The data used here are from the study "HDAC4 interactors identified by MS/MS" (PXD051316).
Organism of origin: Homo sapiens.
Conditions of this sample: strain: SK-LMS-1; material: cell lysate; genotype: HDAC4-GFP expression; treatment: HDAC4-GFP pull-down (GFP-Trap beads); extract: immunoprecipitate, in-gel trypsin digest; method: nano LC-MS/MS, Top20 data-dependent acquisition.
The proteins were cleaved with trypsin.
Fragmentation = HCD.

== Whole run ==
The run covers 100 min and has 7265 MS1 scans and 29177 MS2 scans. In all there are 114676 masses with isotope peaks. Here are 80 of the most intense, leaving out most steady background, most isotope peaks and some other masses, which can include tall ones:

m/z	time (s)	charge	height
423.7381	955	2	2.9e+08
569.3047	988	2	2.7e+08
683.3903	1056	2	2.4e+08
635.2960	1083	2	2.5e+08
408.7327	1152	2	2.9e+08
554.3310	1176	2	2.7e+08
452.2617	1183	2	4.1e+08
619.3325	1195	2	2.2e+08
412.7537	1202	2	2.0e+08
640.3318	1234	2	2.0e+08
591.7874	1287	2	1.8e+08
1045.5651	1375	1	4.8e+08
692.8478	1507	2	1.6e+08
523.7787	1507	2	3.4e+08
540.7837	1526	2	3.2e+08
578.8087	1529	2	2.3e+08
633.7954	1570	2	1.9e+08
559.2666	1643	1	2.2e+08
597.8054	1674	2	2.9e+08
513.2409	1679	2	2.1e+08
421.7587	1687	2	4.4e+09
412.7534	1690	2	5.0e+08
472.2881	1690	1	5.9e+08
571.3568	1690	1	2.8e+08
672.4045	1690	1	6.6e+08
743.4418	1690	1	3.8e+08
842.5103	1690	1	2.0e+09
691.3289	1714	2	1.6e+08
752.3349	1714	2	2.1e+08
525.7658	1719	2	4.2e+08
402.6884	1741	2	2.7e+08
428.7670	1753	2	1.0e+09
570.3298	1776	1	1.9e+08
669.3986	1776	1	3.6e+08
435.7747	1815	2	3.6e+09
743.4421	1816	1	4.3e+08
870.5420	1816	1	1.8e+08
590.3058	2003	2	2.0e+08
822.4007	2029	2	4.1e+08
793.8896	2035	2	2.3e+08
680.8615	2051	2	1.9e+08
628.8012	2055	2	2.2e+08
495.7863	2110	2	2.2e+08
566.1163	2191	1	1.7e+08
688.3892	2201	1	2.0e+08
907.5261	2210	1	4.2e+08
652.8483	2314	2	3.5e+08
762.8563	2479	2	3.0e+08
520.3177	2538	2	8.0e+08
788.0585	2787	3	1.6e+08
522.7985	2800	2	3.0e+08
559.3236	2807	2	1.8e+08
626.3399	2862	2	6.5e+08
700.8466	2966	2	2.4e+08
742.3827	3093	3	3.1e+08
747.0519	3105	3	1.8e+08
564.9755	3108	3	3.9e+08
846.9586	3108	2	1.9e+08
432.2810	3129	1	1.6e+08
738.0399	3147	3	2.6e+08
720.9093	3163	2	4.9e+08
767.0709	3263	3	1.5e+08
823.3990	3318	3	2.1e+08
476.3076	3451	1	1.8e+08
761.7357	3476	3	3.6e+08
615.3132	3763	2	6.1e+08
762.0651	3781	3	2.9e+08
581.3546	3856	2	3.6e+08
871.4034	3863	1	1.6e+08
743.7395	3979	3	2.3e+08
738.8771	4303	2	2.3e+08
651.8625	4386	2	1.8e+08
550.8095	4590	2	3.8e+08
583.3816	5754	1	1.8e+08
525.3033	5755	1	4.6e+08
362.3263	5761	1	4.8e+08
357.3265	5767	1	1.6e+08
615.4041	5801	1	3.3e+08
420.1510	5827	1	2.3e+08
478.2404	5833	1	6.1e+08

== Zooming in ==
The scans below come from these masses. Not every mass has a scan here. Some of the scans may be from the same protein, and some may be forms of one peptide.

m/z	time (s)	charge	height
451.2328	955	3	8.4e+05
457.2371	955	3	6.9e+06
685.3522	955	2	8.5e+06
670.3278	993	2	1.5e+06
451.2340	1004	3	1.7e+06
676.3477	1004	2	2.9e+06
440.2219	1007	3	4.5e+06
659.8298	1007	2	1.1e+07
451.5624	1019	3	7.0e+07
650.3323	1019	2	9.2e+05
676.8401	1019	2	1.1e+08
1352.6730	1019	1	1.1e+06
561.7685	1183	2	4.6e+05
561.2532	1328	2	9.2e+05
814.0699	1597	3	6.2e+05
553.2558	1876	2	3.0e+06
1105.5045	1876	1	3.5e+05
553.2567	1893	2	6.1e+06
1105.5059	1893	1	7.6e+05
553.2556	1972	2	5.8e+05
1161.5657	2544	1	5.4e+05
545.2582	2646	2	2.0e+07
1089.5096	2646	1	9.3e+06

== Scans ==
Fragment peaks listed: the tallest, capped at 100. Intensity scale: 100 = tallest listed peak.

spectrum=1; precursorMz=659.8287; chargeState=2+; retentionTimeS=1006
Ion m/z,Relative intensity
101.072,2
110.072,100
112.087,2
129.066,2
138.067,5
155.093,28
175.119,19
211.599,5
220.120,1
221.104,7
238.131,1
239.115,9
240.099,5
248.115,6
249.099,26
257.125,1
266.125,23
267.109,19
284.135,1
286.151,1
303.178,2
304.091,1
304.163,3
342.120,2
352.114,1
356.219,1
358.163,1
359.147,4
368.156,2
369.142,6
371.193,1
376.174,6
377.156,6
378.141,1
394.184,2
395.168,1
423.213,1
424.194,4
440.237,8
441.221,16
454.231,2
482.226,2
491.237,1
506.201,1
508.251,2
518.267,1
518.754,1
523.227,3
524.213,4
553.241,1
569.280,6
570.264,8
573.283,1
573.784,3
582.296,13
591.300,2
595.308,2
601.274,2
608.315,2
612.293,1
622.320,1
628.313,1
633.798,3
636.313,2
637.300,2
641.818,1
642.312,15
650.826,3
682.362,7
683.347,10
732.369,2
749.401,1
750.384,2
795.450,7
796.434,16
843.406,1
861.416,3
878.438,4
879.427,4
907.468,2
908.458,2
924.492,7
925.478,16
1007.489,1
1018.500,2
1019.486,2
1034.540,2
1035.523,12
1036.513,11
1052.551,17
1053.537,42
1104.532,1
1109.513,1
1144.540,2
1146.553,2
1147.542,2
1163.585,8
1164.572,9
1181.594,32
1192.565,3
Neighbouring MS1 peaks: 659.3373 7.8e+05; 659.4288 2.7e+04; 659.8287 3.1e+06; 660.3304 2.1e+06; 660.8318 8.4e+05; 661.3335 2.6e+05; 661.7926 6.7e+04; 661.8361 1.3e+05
Sequences that fit:
* HQQELLEHQ[Deamidated]R [fairly high, 95%]
From: Histone deacetylase 4 (HDAC4, P56524)
Peak identities:
110.072  imm H
1053.537  y8
1181.594  y9
249.099  b2-NH3
266.125  b2
267.109  int. EH
175.119  y1
441.221  y3
796.434  y6
925.478  y7
582.296  y9-H2O(2+)
1035.523  y8-H2O
1036.513  y8-NH3
683.347  y5
239.115  int. EH-CO
1164.572  y9-NH3
1163.585  y9-H2O
570.264  y4
376.174  b3-H2O
377.156  b3-NH3
248.115  b2-H2O
424.194  y3-NH3
878.438  b7
650.826  p-H2O(2+)
523.227  b4
861.416  b7-NH3
304.163  y2
907.468  y7-H2O
636.313  b5
101.072  imm Q
1144.540  b9
112.087  imm R-NH3
591.300  y9(2+)
394.184  b3
508.251  b8(2+)
732.369  b6-NH3
608.315  a5
454.231  y7-H2O(2+)
506.201  b4-NH3
356.219  int. ELL
423.213  y3-H2O
518.754  y8-NH3(2+)
749.401  b6
286.151  y2-H2O
553.241  y4-NH3
371.193  int. QEL
238.131  a2
257.125  int. QQ
518.267  y8-H2O(2+)

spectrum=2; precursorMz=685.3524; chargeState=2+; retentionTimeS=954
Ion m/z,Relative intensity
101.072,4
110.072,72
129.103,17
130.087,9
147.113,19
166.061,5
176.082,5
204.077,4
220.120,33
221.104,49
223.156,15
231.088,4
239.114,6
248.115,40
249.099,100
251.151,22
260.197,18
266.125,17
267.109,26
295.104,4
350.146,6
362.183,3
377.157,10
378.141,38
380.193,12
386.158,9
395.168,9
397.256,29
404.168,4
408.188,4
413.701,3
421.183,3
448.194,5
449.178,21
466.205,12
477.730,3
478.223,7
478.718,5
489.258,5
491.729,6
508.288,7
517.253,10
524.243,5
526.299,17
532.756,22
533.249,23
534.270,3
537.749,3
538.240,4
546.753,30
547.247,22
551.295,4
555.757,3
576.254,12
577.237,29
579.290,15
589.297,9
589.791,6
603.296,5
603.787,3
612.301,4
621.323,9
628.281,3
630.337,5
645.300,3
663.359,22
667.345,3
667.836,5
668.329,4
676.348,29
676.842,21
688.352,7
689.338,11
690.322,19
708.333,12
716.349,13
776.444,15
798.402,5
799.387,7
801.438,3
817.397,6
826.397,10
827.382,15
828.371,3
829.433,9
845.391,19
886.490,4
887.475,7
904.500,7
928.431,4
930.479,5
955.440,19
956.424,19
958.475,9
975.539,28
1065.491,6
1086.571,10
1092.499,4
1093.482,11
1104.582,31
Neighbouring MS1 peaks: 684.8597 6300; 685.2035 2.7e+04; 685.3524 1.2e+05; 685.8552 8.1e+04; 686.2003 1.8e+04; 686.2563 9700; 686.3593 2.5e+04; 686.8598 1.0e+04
Sequences that fit:
* QHEAQLHEHIK [high, 99%]
From: Histone deacetylase 4 (HDAC4, P56524)
Peak identities:
249.099  b2-NH3
110.072  imm H
248.115  b2-H2O
378.141  b3-NH3
1104.582  y9
546.753  b9-H2O(2+)
397.256  y3
577.237  b5-NH3
676.348  p-H2O(2+)
975.539  y8
267.109  int. HE
663.359  y5
547.247  b9-NH3(2+)
251.151  int. LH
676.842  p-NH3(2+)
449.178  b4-NH3
956.424  b8-NH3
955.440  b8-H2O
147.113  y1
690.322  b6-NH3
260.197  y2
526.299  y4
129.103  y1-H2O
266.125  b2
827.382  b7-NH3
776.444  y6
223.156  int. LH-CO
576.254  b5-H2O
380.193  int. LHE
466.205  b4
689.338  b6-H2O
1093.482  b9-NH3
377.157  b3-H2O
517.253  int. LHEH
826.397  b7-H2O
1086.571  y9-H2O
386.158  int. HEH-H2O
621.323  y10(2+)
395.168  b3
130.087  y1-NH3
478.223  b8-H2O(2+)
887.475  y7-NH3
508.288  y4-H2O
904.500  y7
239.114  int. HE-CO
478.718  b8-NH3(2+)
603.296  b10-H2O(2+)
448.194  b4-H2O
612.301  b10(2+)
404.168  int. HEH
886.490  y7-H2O
1092.499  b9-H2O
101.072  a1
413.701  b7-H2O(2+)
603.787  b10-NH3(2+)
362.183  int. LHE-H2O
555.757  b9(2+)

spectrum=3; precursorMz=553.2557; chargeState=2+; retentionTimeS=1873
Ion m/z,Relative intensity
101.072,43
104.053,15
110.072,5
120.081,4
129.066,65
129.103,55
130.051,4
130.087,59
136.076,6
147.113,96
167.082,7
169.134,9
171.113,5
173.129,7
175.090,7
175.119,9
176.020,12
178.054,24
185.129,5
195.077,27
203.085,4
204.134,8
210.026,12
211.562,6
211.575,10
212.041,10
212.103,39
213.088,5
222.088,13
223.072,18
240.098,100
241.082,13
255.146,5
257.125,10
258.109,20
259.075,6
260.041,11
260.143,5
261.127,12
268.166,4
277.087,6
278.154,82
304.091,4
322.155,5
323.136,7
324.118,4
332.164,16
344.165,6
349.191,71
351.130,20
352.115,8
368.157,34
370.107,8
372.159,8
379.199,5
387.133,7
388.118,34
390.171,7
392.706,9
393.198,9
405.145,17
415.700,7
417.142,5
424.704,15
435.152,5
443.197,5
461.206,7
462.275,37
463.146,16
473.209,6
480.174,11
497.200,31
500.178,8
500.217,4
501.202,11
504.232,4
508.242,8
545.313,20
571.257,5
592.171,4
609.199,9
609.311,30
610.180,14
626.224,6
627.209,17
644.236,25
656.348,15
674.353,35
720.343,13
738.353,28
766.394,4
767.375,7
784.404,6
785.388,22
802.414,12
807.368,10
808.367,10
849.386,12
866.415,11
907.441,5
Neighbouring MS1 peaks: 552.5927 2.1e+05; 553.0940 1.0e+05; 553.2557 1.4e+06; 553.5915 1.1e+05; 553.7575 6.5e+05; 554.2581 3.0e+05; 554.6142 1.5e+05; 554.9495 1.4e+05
Sequences that fit:
* [Gln->pyro-Glu]-QQQEM[Oxidation]LAMK [high, 99%]
From: Histone deacetylase 4 (HDAC4, P56524)
Peak identities:
240.098  b2
147.113  y1
278.154  y2
349.191  y3
130.087  y1-NH3
129.103  y1-H2O
101.072  imm Q
212.103  a2
462.275  y4
674.353  y6-CH4SO
368.157  b3
497.200  b4
609.311  y5
738.353  y6
644.236  b5
545.313  y5-CH4SO
351.130  b3-NH3
258.109  int. QE
223.072  b2-NH3
627.209  b5-NH3
405.145  int. QEM[Oxidation]
332.164  y3-NH3
424.704  y7-H2O(2+)
104.053  imm M
720.343  y6-H2O
222.088  b2-H2O
261.127  y2-NH3
849.386  y7-NH3
802.414  y7-CH4SO
480.174  b4-NH3
866.415  y7
257.125  int. QQ
372.159  int. EM[Oxidation]L-H2O
175.090  int. AM-CO
390.171  int. EM[Oxidation]L
461.206  int. EM[Oxidation]LA
387.133  int. QEM[Oxidation]-H2O
626.224  b5-H2O
259.075  int. EM[Oxidation]-H2O
277.087  int. EM[Oxidation]
185.129  int. LA
260.143  y2-H2O
203.085  int. AM

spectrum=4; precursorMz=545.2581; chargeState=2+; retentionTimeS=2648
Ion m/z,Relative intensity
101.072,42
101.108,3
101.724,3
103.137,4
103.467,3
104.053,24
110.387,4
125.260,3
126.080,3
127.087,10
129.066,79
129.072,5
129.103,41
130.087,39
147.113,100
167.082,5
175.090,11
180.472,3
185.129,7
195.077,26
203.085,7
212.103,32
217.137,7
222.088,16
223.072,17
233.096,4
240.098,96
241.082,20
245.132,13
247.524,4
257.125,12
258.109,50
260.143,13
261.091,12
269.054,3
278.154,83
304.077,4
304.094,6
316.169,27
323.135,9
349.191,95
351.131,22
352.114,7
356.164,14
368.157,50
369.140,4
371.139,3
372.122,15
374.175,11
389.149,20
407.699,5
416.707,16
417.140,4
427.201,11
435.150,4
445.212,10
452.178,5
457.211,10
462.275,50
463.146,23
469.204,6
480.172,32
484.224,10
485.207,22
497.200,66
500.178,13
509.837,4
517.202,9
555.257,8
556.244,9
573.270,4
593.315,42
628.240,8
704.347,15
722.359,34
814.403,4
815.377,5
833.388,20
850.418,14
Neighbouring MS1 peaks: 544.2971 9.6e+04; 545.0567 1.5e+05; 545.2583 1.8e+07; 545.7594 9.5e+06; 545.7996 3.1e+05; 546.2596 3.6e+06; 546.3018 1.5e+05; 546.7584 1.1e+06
Relative to scan 3, the neutral mass is about 16.00 Da lighter. The peaks in common include that scan's b2, b3, b4, y1, y2, y3 and y4. Moved by the same mass: scan 3's b5 to 628.240, y5 to 593.315, y6 to 722.359, y7 to 850.418.
Sequences that fit:
* [Gln->pyro-Glu]-QQQEMLAMK [high, 99%]
From: Histone deacetylase 4 (HDAC4, P56524)
Peak identities:
147.113  y1
240.098  b2
349.191  y3
278.154  y2
497.200  b4
462.275  y4
368.157  b3
258.109  int. QE
593.315  y5
101.072  imm Q
129.103  y1-H2O
130.087  y1-NH3
722.359  y6
480.172  b4-NH3
212.103  a2
316.169  int. MLA
104.053  imm M
351.131  b3-NH3
389.149  int. QEM
833.388  y7-NH3
223.072  b2-NH3
222.088  b2-H2O
416.707  y7-H2O(2+)
704.347  y6-H2O
356.164  int. EML-H2O
850.418  y7
260.143  y2-H2O
245.132  int. ML
261.091  int. EM
257.125  int. QQ
175.090  int. AM-CO
374.175  int. EML
445.212  int. EMLA
628.240  b5
203.085  int. AM
217.137  int. ML-CO
185.129  int. LA
469.204  a4
233.096  int. EM-CO
101.108  imm K
371.139  int. QEM-H2O

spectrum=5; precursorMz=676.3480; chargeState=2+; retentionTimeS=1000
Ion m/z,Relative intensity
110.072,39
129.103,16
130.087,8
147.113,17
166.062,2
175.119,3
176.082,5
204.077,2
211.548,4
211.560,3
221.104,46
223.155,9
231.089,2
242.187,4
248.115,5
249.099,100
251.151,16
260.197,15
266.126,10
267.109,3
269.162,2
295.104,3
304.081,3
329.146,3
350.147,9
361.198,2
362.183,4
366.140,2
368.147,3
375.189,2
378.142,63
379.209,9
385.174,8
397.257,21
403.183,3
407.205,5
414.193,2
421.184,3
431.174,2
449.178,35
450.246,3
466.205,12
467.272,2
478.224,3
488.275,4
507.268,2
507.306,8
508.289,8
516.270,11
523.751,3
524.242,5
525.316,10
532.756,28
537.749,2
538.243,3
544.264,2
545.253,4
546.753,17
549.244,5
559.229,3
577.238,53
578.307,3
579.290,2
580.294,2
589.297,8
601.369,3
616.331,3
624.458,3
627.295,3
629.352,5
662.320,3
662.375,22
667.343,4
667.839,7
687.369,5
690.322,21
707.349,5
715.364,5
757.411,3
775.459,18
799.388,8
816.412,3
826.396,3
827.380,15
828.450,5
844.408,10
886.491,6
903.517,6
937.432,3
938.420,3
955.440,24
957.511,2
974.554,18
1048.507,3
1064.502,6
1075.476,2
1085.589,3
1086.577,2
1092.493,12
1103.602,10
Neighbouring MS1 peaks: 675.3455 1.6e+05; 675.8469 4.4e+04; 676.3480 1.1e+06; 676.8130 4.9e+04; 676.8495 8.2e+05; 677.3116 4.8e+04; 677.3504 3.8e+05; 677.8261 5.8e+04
Against scan 2, this peptide measures about 18.01 Da lighter. Recurring here: that scan's b2, b4, y1, y2 and y3. Moved by the same mass, divided by the ion's charge: scan 2's b9(2+) to 546.753, y4 to 508.289, y7 to 886.491, y9 to 1086.577.
Sequences that fit:
* QHEAQLHE[Dehydrated]HIK [fairly high, 90%]
From: Histone deacetylase 4 (HDAC4, P56524)
Peak identities:
249.099  b2-NH3
378.142  b3-NH3
577.238  b5-NH3
110.072  imm H
449.178  b4-NH3
955.440  b8
690.322  b6-NH3
397.257  y3
147.113  y1
546.753  b9(2+)
251.151  int. LH
129.103  y1-H2O
260.197  y2
827.380  b7-NH3
466.205  b4
1092.493  b9
266.126  b2
844.408  b7
379.209  int. QLH
223.155  int. LH-CO
130.087  y1-NH3
508.289  y4
667.839  p-NH3(2+)
886.491  y7
1064.502  a9
248.115  b2-H2O
707.349  b6
667.343  p-H2O(2+)
362.183  int. LHE[Dehydrated]
242.187  y2-H2O
538.243  b9-NH3(2+)
478.224  b8(2+)
816.412  a7
450.246  int. AQLH
267.109  int. HE
826.396  b7-H2O
938.420  b8-NH3
329.146  int. EAQ
937.432  b8-H2O
1086.577  y9
414.193  b7-NH3(2+)
1075.476  b9-NH3
537.749  b9-H2O(2+)

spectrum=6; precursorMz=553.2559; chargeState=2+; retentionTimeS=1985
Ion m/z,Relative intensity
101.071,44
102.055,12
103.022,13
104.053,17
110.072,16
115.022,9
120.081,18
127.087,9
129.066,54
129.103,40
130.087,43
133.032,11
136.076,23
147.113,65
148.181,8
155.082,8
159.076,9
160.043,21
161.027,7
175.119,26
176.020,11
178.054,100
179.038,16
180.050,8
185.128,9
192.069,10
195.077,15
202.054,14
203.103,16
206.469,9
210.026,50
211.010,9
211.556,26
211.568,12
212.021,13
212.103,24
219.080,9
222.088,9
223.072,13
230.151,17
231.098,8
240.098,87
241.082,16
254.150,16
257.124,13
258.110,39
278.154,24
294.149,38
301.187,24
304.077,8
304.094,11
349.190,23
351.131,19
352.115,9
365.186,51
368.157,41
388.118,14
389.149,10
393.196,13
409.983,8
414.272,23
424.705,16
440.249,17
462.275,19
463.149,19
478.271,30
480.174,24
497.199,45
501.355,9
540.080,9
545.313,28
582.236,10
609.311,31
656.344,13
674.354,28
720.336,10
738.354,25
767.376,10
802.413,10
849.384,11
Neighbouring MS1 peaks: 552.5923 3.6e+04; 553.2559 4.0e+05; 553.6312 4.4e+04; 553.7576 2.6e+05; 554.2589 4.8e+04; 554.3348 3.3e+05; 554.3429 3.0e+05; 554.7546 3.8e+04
Same precursor as scan 3, but 2 min later. A modification may sit on another residue here, which would move the fragments between the two sites. Shared peaks include scan 3's b2, b3, b4, y1, y5 and y6.
Sequences that fit:
* [Gln->pyro-Glu]-QQQEMLAM[Oxidation]K [medium, 80%]
* [Gln->pyro-Glu]-QQQEM[Oxidation]LAMK [very low, 15%]
From: Histone deacetylase 4 (HDAC4, P56524)
Peak identities (best match):
240.098  b2
147.113  y1
365.186  y3
497.199  b4
101.071  imm Q
130.087  y1-NH3
368.157  b3
129.103  y1-H2O
294.149  y2
609.311  y5
478.271  y4
545.313  y5-CH4SO
674.354  y6-CH4SO
738.354  y6
480.174  b4-NH3
301.187  y3-CH4SO
212.103  a2
414.272  y4-CH4SO
351.131  b3-NH3
104.053  imm M
230.151  y2-CH4SO
424.705  y7-H2O(2+)
223.072  b2-NH3
102.055  imm E
849.384  y7-NH3
802.413  y7-CH4SO
389.149  int. QEM
720.336  y6-H2O
222.088  b2-H2O

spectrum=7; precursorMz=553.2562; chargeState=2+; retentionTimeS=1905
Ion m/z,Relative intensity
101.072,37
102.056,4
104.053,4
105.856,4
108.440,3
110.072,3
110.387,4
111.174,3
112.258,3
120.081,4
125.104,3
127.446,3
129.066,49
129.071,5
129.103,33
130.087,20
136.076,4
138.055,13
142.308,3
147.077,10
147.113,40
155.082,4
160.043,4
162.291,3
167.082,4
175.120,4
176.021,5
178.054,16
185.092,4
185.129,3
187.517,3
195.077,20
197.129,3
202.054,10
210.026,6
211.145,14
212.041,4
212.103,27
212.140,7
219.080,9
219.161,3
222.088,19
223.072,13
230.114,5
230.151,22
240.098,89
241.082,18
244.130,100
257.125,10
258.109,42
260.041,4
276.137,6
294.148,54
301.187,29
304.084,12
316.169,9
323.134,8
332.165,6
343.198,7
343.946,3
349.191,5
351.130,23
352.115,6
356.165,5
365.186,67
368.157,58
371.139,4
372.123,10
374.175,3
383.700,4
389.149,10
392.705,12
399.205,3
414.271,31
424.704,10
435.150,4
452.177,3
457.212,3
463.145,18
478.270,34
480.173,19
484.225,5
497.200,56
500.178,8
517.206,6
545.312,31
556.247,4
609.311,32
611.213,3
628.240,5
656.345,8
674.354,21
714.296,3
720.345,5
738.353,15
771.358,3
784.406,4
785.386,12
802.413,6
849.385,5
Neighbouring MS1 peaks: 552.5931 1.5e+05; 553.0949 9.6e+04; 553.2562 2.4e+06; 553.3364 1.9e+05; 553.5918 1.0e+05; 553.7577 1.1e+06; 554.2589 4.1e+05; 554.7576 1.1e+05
The same precursor as scan 3. A modification may sit on another residue here, which would move the fragments between the two sites. Shared peaks include scan 3's b2, b3, b4, y1, y5 and y6.
Sequences that fit:
* [Gln->pyro-Glu]-QQQEMLAM[Oxidation]K [high, 99%]
From: Histone deacetylase 4 (HDAC4, P56524)
Peak identities:
240.098  b2
365.186  y3
368.157  b3
497.200  b4
294.148  y2
258.109  int. QE
147.113  y1
101.072  imm Q
478.270  y4
129.103  y1-H2O
609.311  y5
414.271  y4-CH4SO
545.312  y5-CH4SO
301.187  y3-CH4SO
212.103  a2
351.130  b3-NH3
230.151  y2-CH4SO
674.354  y6-CH4SO
130.087  y1-NH3
480.173  b4-NH3
222.088  b2-H2O
738.353  y6
223.072  b2-NH3
257.125  int. QQ
389.149  int. QEM
424.704  y7-H2O(2+)
316.169  int. MLA
219.080  int. AM[Oxidation]
332.165  int. LAM[Oxidation]
276.137  y2-H2O
802.413  y7-CH4SO
517.206  int. QQEM
720.345  y6-H2O
356.165  int. EML-H2O
628.240  b5
849.385  y7-NH3
230.114  int. QE-CO
102.056  imm E
104.053  imm M
371.139  int. QEM-H2O
611.213  b5-NH3
374.175  int. EML
185.129  int. LA

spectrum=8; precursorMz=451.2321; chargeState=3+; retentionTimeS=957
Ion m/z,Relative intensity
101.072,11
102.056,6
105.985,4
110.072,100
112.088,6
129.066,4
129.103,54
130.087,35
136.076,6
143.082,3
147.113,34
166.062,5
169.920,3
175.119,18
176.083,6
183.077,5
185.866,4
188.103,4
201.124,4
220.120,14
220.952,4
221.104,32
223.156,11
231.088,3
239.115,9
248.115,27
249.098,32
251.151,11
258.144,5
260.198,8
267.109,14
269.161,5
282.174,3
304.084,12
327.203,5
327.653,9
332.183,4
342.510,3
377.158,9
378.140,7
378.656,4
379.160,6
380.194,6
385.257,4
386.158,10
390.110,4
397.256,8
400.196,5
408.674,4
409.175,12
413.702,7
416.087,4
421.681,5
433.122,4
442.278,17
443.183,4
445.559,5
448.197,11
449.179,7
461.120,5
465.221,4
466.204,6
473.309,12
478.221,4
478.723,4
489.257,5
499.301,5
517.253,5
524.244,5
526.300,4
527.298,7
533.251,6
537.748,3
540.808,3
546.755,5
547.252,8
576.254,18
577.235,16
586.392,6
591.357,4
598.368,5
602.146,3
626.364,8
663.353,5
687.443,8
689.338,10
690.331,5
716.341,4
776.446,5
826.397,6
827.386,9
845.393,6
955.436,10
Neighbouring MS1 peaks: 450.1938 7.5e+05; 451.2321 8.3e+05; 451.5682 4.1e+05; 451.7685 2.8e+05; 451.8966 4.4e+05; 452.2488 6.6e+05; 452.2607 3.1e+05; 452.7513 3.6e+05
Sequences that fit: unknown

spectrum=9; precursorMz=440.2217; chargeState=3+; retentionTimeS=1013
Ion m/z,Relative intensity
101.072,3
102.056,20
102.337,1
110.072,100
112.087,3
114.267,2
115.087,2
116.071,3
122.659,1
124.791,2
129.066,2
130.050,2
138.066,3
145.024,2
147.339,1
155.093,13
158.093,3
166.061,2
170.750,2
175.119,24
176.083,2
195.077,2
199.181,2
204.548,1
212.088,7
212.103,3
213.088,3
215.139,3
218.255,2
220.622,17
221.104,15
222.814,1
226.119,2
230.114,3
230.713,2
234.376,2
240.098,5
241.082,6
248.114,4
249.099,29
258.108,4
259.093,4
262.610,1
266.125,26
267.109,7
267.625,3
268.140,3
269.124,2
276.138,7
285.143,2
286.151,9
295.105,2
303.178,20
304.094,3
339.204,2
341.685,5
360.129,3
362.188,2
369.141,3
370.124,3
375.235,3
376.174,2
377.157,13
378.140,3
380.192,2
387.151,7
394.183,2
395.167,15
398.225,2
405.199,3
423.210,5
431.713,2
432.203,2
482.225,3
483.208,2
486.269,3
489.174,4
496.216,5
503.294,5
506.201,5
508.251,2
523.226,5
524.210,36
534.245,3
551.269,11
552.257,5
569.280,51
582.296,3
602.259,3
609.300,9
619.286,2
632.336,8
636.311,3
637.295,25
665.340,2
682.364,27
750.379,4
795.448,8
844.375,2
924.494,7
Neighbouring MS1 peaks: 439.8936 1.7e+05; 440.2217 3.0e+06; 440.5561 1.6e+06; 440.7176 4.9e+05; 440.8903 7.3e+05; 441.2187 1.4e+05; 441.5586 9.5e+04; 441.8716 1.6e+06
Sequences that fit:
* HQQ[Deamidated]ELLEHQR [fairly high, 95%]
From: Histone deacetylase 4 (HDAC4, P56524)
Peak identities:
110.072  imm H
569.280  y4
524.210  b4
249.099  b2-NH3
682.364  y5
266.125  b2
637.295  b5
175.119  y1
303.178  y2
102.056  imm E
220.622  y3(2+)
395.167  b3
377.157  b3-H2O
551.269  y4-H2O
609.300  a5
286.151  y2-NH3
795.448  y6
924.494  y7
387.151  int. QQ[Deamidated]E
267.109  int. EH
276.138  y4-H2O(2+)
241.082  int. Q[Deamidated]E-H2O
496.216  a4
552.257  y4-NH3
506.201  b4-H2O
341.685  y5(2+)
423.210  y3-NH3
259.093  int. Q[Deamidated]E
258.108  int. QQ[Deamidated]
750.379  b6
248.114  b2-H2O
101.072  imm Q
582.296  y9-H2O(2+)
158.093  y1-NH3
369.141  int. QQ[Deamidated]E-H2O
378.140  b3-NH3
112.087  imm R-NH3
230.114  int. QQ[Deamidated]-CO
665.340  y5-NH3
619.286  b5-H2O
508.251  int. LEHQ
285.143  y4(2+)
398.225  y6(2+)
380.192  int. LEH
262.610  b4(2+)

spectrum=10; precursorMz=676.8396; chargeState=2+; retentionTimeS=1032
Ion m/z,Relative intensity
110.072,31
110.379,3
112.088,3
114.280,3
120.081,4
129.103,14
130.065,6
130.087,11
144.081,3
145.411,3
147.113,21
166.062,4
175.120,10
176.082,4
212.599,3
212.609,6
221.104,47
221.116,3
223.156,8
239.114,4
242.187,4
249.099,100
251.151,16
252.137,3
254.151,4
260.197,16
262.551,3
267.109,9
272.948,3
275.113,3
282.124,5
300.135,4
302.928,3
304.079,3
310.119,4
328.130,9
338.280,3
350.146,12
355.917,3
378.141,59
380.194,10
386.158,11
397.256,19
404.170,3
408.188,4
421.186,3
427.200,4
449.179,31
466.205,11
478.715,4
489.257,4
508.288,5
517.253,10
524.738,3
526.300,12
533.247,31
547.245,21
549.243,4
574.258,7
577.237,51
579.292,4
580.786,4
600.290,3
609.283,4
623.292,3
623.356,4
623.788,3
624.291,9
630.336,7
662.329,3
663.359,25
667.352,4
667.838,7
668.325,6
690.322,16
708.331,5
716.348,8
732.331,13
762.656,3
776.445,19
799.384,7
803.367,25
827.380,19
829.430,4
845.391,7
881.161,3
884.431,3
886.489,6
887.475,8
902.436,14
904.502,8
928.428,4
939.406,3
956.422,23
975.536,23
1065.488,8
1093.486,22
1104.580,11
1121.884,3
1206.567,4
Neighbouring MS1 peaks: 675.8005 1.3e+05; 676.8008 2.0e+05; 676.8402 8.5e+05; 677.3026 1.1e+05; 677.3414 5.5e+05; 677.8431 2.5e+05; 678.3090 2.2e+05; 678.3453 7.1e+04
Relative to scan 2, the neutral mass is about 17.03 Da lighter. The peaks in common include scan 2's y2, y3, y4, y5, y6, y7, y8 and y9. Moved by the same mass, divided by the ion's charge: scan 2's b2 to 249.099, b3 to 378.141, b4 to 449.179, b9(2+) to 547.245.
Sequences that fit:
* [Gln->pyro-Glu]-QHEAQLHEHIK [high, 99%]
From: Histone deacetylase 4 (HDAC4, P56524)
Peak identities:
249.099  b2
378.141  b3
577.237  b5
221.104  a2
110.072  imm H
449.179  b4
663.359  y5
956.422  b8
975.536  y8
1093.486  b9
547.245  b9(2+)
147.113  y1
397.256  y3
776.445  y6
827.380  b7
690.322  b6
251.151  int. LH
260.197  y2
129.103  y1-H2O
526.300  y4
350.146  a3
466.205  int. HEAQ
130.087  y1-NH3
386.158  int. HEH-H2O
1104.580  y9
380.194  int. LHE
517.253  int. LHEH
267.109  int. HE
223.156  int. LH-CO
1065.488  a9
904.502  y7
887.475  y7-NH3
667.838  p-H2O(2+)
799.384  a7
886.489  y7-H2O
668.325  p-NH3(2+)
508.288  y4-H2O
928.428  a8
549.243  a5
1206.567  b10
478.715  b8(2+)
239.114  int. HE-CO
242.187  y2-H2O
939.406  b8-NH3
421.186  a4
404.170  int. HEH
662.329  a6

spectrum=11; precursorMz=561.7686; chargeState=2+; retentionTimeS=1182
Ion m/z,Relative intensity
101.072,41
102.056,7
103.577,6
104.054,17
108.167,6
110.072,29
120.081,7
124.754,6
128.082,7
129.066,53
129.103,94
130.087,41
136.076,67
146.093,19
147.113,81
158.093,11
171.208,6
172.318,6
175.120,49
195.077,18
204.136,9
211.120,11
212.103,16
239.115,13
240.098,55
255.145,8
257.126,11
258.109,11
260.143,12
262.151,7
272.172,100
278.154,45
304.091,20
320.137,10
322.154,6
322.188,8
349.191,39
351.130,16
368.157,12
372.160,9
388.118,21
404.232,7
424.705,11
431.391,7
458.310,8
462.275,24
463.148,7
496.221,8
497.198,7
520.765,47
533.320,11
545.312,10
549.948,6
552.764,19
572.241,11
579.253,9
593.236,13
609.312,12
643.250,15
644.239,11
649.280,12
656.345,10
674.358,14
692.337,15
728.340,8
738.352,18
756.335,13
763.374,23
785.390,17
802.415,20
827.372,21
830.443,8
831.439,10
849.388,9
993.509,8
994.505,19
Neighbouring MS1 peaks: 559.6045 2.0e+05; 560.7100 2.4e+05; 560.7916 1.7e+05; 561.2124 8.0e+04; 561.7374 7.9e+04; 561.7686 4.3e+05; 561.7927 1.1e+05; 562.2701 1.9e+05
Against scan 7, the neutral mass is about 17.02 Da heavier. Recurring here: scan 7's y1, y5 and y6. Shifted by that mass: scan 7's b2 to 257.126.
Sequences that fit:
* QQQEM[Oxidation]LAMK [high, 99%]
From: Histone deacetylase 4 (HDAC4, P56524)
Peak identities:
129.103  y1-H2O
147.113  y1
240.098  b2-NH3
278.154  y2
130.087  y1-NH3
101.072  a1
349.191  y3
462.275  y4
827.372  b7-H2O
802.415  y7-CH4SO
552.764  p-H2O(2+)
738.352  y6
104.054  imm M
643.250  b5-H2O
674.358  y6-CH4SO
239.115  b2-H2O
756.335  b6-H2O
368.157  b3-NH3
260.143  y2-H2O
609.312  y5
424.705  y7-H2O(2+)
257.126  b2
644.239  b5-NH3
545.312  y5-CH4SO
849.388  y7-NH3
496.221  b4-H2O
497.198  b4-NH3
102.056  imm E

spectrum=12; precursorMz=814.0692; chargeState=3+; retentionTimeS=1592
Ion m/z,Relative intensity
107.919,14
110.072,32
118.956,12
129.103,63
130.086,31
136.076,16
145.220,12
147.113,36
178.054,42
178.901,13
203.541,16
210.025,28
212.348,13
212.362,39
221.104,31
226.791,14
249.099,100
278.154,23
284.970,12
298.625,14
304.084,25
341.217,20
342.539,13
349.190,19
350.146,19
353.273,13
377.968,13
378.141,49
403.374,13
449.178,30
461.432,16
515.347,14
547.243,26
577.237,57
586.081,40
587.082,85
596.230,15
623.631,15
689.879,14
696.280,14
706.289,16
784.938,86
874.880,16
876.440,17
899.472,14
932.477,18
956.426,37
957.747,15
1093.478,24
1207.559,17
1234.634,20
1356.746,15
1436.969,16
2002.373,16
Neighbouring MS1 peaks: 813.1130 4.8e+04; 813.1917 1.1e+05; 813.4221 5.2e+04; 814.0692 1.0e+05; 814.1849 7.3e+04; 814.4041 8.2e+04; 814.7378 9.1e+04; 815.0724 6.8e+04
Against scan 10, this peptide measures about 1087.52 Da heavier. The peaks in common include scan 10's b2, b3, b4, b5, b8, b9, b9(2+) and y1.
Sequences that fit:
* [Gln->pyro-Glu]-QHEAQLHEHIKQQQEMLAMK [high, 99%]
From: Histone deacetylase 4 (HDAC4, P56524)
Peak identities:
249.099  b2
129.103  y1-H2O
577.237  b5
378.141  b3
956.426  b8
147.113  y1
110.072  imm H
221.104  a2
130.086  y1-NH3
449.178  b4
547.243  b9(2+)
1093.478  b9
278.154  y2
1234.634  y10
350.146  a3
349.190  y3
932.477  y15(2+)

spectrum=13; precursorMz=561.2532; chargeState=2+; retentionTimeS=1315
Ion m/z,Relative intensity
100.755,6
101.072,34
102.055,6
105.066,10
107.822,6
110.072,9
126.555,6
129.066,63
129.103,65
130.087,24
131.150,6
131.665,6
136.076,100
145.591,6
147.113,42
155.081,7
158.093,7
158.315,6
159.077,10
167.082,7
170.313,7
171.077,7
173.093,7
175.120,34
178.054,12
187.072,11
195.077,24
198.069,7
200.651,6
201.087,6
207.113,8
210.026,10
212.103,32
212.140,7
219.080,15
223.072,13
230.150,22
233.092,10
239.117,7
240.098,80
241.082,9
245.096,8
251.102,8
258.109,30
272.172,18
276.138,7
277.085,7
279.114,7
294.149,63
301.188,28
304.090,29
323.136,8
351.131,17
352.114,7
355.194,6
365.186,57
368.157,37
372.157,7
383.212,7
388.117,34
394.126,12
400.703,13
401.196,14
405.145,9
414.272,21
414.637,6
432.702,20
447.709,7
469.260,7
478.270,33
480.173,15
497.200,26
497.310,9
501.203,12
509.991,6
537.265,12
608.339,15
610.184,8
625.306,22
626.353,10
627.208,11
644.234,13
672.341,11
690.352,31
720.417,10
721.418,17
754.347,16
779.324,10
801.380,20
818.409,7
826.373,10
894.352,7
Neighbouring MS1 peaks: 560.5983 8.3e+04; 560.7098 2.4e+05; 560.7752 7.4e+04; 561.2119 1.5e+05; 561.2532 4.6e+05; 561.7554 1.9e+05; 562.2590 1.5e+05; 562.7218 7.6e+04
Against scan 7, the neutral mass is about 15.99 Da heavier. Recurring here: that scan's b2, b3, b4, y1, y2, y3 and y4. Shifted by that mass: scan 7's b5 to 644.234, y5 to 625.306, y6 to 754.347.
Sequences that fit:
* [Gln->pyro-Glu]-QQQEM[Oxidation]LAM[Oxidation]K [high, 99%]
From: Histone deacetylase 4 (HDAC4, P56524)
Peak identities:
240.098  b2
129.103  y1-H2O
294.149  y2
365.186  y3
147.113  y1
368.157  b3
101.072  imm Q
478.270  y4
212.103  a2
690.352  y6-CH4SO
301.188  y3-CH4SO
497.200  b4
130.087  y1-NH3
230.150  y2-CH4SO
625.306  y5
414.272  y4-CH4SO
432.702  y7-H2O(2+)
351.131  b3-NH3
754.347  y6
480.173  b4-NH3
223.072  b2-NH3
644.234  b5
627.208  b5-NH3
405.145  int. QEM[Oxidation]
276.138  y2-H2O
818.409  y7-CH4SO
102.055  imm E

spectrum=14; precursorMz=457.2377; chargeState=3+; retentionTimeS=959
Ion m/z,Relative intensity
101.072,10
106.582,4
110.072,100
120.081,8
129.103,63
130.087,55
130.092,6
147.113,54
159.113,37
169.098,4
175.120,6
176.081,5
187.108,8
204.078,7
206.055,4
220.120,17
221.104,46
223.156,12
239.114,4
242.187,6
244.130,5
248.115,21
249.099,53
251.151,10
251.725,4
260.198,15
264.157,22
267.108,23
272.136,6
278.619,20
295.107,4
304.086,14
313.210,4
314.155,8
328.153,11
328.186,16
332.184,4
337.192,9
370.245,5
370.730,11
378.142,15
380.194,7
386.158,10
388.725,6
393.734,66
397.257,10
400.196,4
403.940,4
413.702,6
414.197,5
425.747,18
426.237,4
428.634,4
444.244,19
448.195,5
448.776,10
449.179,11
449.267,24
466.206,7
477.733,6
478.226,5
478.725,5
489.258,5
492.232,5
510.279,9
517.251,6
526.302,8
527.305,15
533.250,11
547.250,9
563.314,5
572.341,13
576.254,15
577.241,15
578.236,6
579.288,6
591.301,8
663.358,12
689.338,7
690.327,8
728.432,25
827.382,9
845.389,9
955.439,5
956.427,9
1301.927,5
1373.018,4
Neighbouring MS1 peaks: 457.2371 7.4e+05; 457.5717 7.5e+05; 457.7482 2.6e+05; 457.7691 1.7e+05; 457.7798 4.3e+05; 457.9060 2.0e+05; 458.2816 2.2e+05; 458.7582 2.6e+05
The same neutral mass as scan 2, in a different charge state and at about the same time. Shared peaks include that scan's b4, y1, y2, y3, y4 and y5.
Sequences that fit:
* QHEAQLHEHIK [high, 99%]
From: Histone deacetylase 4 (HDAC4, P56524)
Peak identities:
110.072  imm H
129.103  y1-H2O
130.087  y1-NH3
147.113  y1
249.099  b2-NH3
267.108  int. HE
248.115  b2-H2O
444.244  y7-NH3(2+)
260.198  y2
378.142  b3-NH3
576.254  b5-H2O
577.241  b5-NH3
663.358  y5
223.156  int. LH-CO
449.179  b4-NH3
101.072  a1
251.151  int. LH
397.257  y3
956.427  b8-NH3
547.250  b9-NH3(2+)
827.382  b7-NH3
690.327  b6-NH3
526.302  y4
466.206  b4
689.338  b6-H2O
380.194  int. LHE
242.187  y2-H2O
388.725  y6(2+)
413.702  b7-H2O(2+)
517.251  int. LHEH
414.197  b7-NH3(2+)
478.725  b8-H2O(2+) M+1
955.439  b8-H2O
478.226  b8-H2O(2+)
448.195  b4-H2O
239.114  int. HE-CO
332.184  y5(2+)

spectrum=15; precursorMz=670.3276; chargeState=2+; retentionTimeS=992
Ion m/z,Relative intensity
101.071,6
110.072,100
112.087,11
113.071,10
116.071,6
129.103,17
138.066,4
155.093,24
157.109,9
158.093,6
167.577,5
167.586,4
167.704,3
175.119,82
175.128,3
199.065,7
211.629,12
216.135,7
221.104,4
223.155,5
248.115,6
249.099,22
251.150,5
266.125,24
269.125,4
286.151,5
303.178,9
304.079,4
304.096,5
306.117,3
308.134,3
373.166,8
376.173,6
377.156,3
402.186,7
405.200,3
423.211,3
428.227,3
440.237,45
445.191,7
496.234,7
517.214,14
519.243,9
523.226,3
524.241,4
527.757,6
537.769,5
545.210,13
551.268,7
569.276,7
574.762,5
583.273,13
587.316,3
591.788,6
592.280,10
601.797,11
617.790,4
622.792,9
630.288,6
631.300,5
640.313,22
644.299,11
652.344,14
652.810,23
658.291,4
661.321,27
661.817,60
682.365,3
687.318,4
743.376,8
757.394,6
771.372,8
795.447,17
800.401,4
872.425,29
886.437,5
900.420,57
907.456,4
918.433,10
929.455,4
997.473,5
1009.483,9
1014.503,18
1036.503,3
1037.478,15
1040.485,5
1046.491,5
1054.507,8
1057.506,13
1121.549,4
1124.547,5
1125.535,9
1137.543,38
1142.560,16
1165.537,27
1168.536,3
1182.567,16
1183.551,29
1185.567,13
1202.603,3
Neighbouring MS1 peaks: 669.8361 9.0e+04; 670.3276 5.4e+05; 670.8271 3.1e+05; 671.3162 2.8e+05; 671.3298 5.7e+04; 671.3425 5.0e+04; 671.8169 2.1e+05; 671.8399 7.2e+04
Compared with scan 9, the neutral mass is about 21.00 Da heavier. Recurring here: scan 9's b2, y1, y2, y4, y5 and y6. Moved by the same mass: scan 9's b4 to 545.210, b5 to 658.291, b6 to 771.372.
Sequences that fit:
* HQQELLEHQR, carrying a sodium ion in place of a proton (+21.982 Da) at an undetermined site [fairly high, 90%]
From: Histone deacetylase 4 (HDAC4, P56524)
Peak identities:
110.072  imm H
175.119  y1
661.817  p-NH3(2+)
900.420  b7
440.237  y3
1137.543  a9
872.425  a7
661.321  p-H2O(2+)
1165.537  b9
266.125  b2
249.099  b2-NH3
795.447  y6
1037.478  b8
517.214  a4
545.210  b4
583.273  b9(2+)
1185.567  y9-NH3
1057.506  y8-NH3
601.797  y9(2+)
112.087  imm R-NH3
1009.483  a8
303.178  y2
519.243  b8(2+)
157.109  y1-H2O
771.372  b6
569.276  y4
551.268  y4-H2O
158.093  y1-NH3
248.115  b2-H2O
101.071  imm Q
376.173  b3-H2O
537.769  y8(2+)
574.762  b9-NH3(2+)
286.151  y2-NH3
929.455  y7-NH3
658.291  b5
423.211  y3-NH3
682.365  y5
377.156  b3-NH3

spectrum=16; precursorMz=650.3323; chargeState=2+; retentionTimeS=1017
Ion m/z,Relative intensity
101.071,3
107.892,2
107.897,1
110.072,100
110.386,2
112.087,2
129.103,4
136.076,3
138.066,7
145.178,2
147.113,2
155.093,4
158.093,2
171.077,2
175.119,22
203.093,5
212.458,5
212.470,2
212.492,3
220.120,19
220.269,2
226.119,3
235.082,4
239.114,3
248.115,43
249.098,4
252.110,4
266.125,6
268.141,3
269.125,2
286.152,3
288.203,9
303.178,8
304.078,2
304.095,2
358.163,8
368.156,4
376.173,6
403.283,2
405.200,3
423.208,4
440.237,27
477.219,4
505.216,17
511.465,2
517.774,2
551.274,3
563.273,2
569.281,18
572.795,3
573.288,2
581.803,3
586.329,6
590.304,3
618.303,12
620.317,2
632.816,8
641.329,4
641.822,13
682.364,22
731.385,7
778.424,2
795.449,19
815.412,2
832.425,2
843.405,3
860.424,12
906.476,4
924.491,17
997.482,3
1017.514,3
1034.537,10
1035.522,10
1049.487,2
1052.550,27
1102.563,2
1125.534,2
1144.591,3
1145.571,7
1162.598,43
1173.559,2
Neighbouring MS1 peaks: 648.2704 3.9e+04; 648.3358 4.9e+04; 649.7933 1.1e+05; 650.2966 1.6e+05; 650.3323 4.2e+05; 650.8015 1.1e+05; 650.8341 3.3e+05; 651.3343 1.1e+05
Sequences that fit: unassigned

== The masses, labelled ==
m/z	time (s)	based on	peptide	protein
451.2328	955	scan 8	not assigned	-
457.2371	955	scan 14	QHEAQLHEHIK	HDAC4
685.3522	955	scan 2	QHEAQLHEHIK	HDAC4
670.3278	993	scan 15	HQQELLEHQR, carrying a sodium ion in place of a proton (+21.982 Da) at an undetermined site	HDAC4
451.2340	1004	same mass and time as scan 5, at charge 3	QHEAQLHE[Dehydrated]HIK	HDAC4
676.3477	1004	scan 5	QHEAQLHE[Dehydrated]HIK	HDAC4
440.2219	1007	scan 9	HQQ[Deamidated]ELLEHQR	HDAC4
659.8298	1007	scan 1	HQQELLEHQ[Deamidated]R	HDAC4
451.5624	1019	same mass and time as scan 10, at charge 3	[Gln->pyro-Glu]-QHEAQLHEHIK	HDAC4
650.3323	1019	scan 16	not assigned	-
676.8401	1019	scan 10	[Gln->pyro-Glu]-QHEAQLHEHIK	HDAC4
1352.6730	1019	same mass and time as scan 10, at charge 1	[Gln->pyro-Glu]-QHEAQLHEHIK	HDAC4
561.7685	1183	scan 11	QQQEM[Oxidation]LAMK	HDAC4
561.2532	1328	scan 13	[Gln->pyro-Glu]-QQQEM[Oxidation]LAM[Oxidation]K	HDAC4
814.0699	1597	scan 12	[Gln->pyro-Glu]-QHEAQLHEHIKQQQEMLAMK	HDAC4
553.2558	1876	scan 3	[Gln->pyro-Glu]-QQQEM[Oxidation]LAMK	HDAC4
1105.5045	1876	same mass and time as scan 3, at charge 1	[Gln->pyro-Glu]-QQQEM[Oxidation]LAMK	HDAC4
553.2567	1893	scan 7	[Gln->pyro-Glu]-QQQEMLAM[Oxidation]K	HDAC4
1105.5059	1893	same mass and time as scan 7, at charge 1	[Gln->pyro-Glu]-QQQEMLAM[Oxidation]K	HDAC4
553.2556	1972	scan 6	[Gln->pyro-Glu]-QQQEMLAM[Oxidation]K (site uncertain)	HDAC4
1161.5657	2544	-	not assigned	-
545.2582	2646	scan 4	[Gln->pyro-Glu]-QQQEMLAMK	HDAC4
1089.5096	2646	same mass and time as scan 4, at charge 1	[Gln->pyro-Glu]-QQQEMLAMK	HDAC4

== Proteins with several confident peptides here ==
- Scans 1, 2, 3, 4, 5, 6, 7, 9, 10, 11, 12, 13, 14 and 15: 4 peptides of Histone deacetylase 4 (HDAC4, P56524). These scans cover residues 103-132 of its 1084 residues.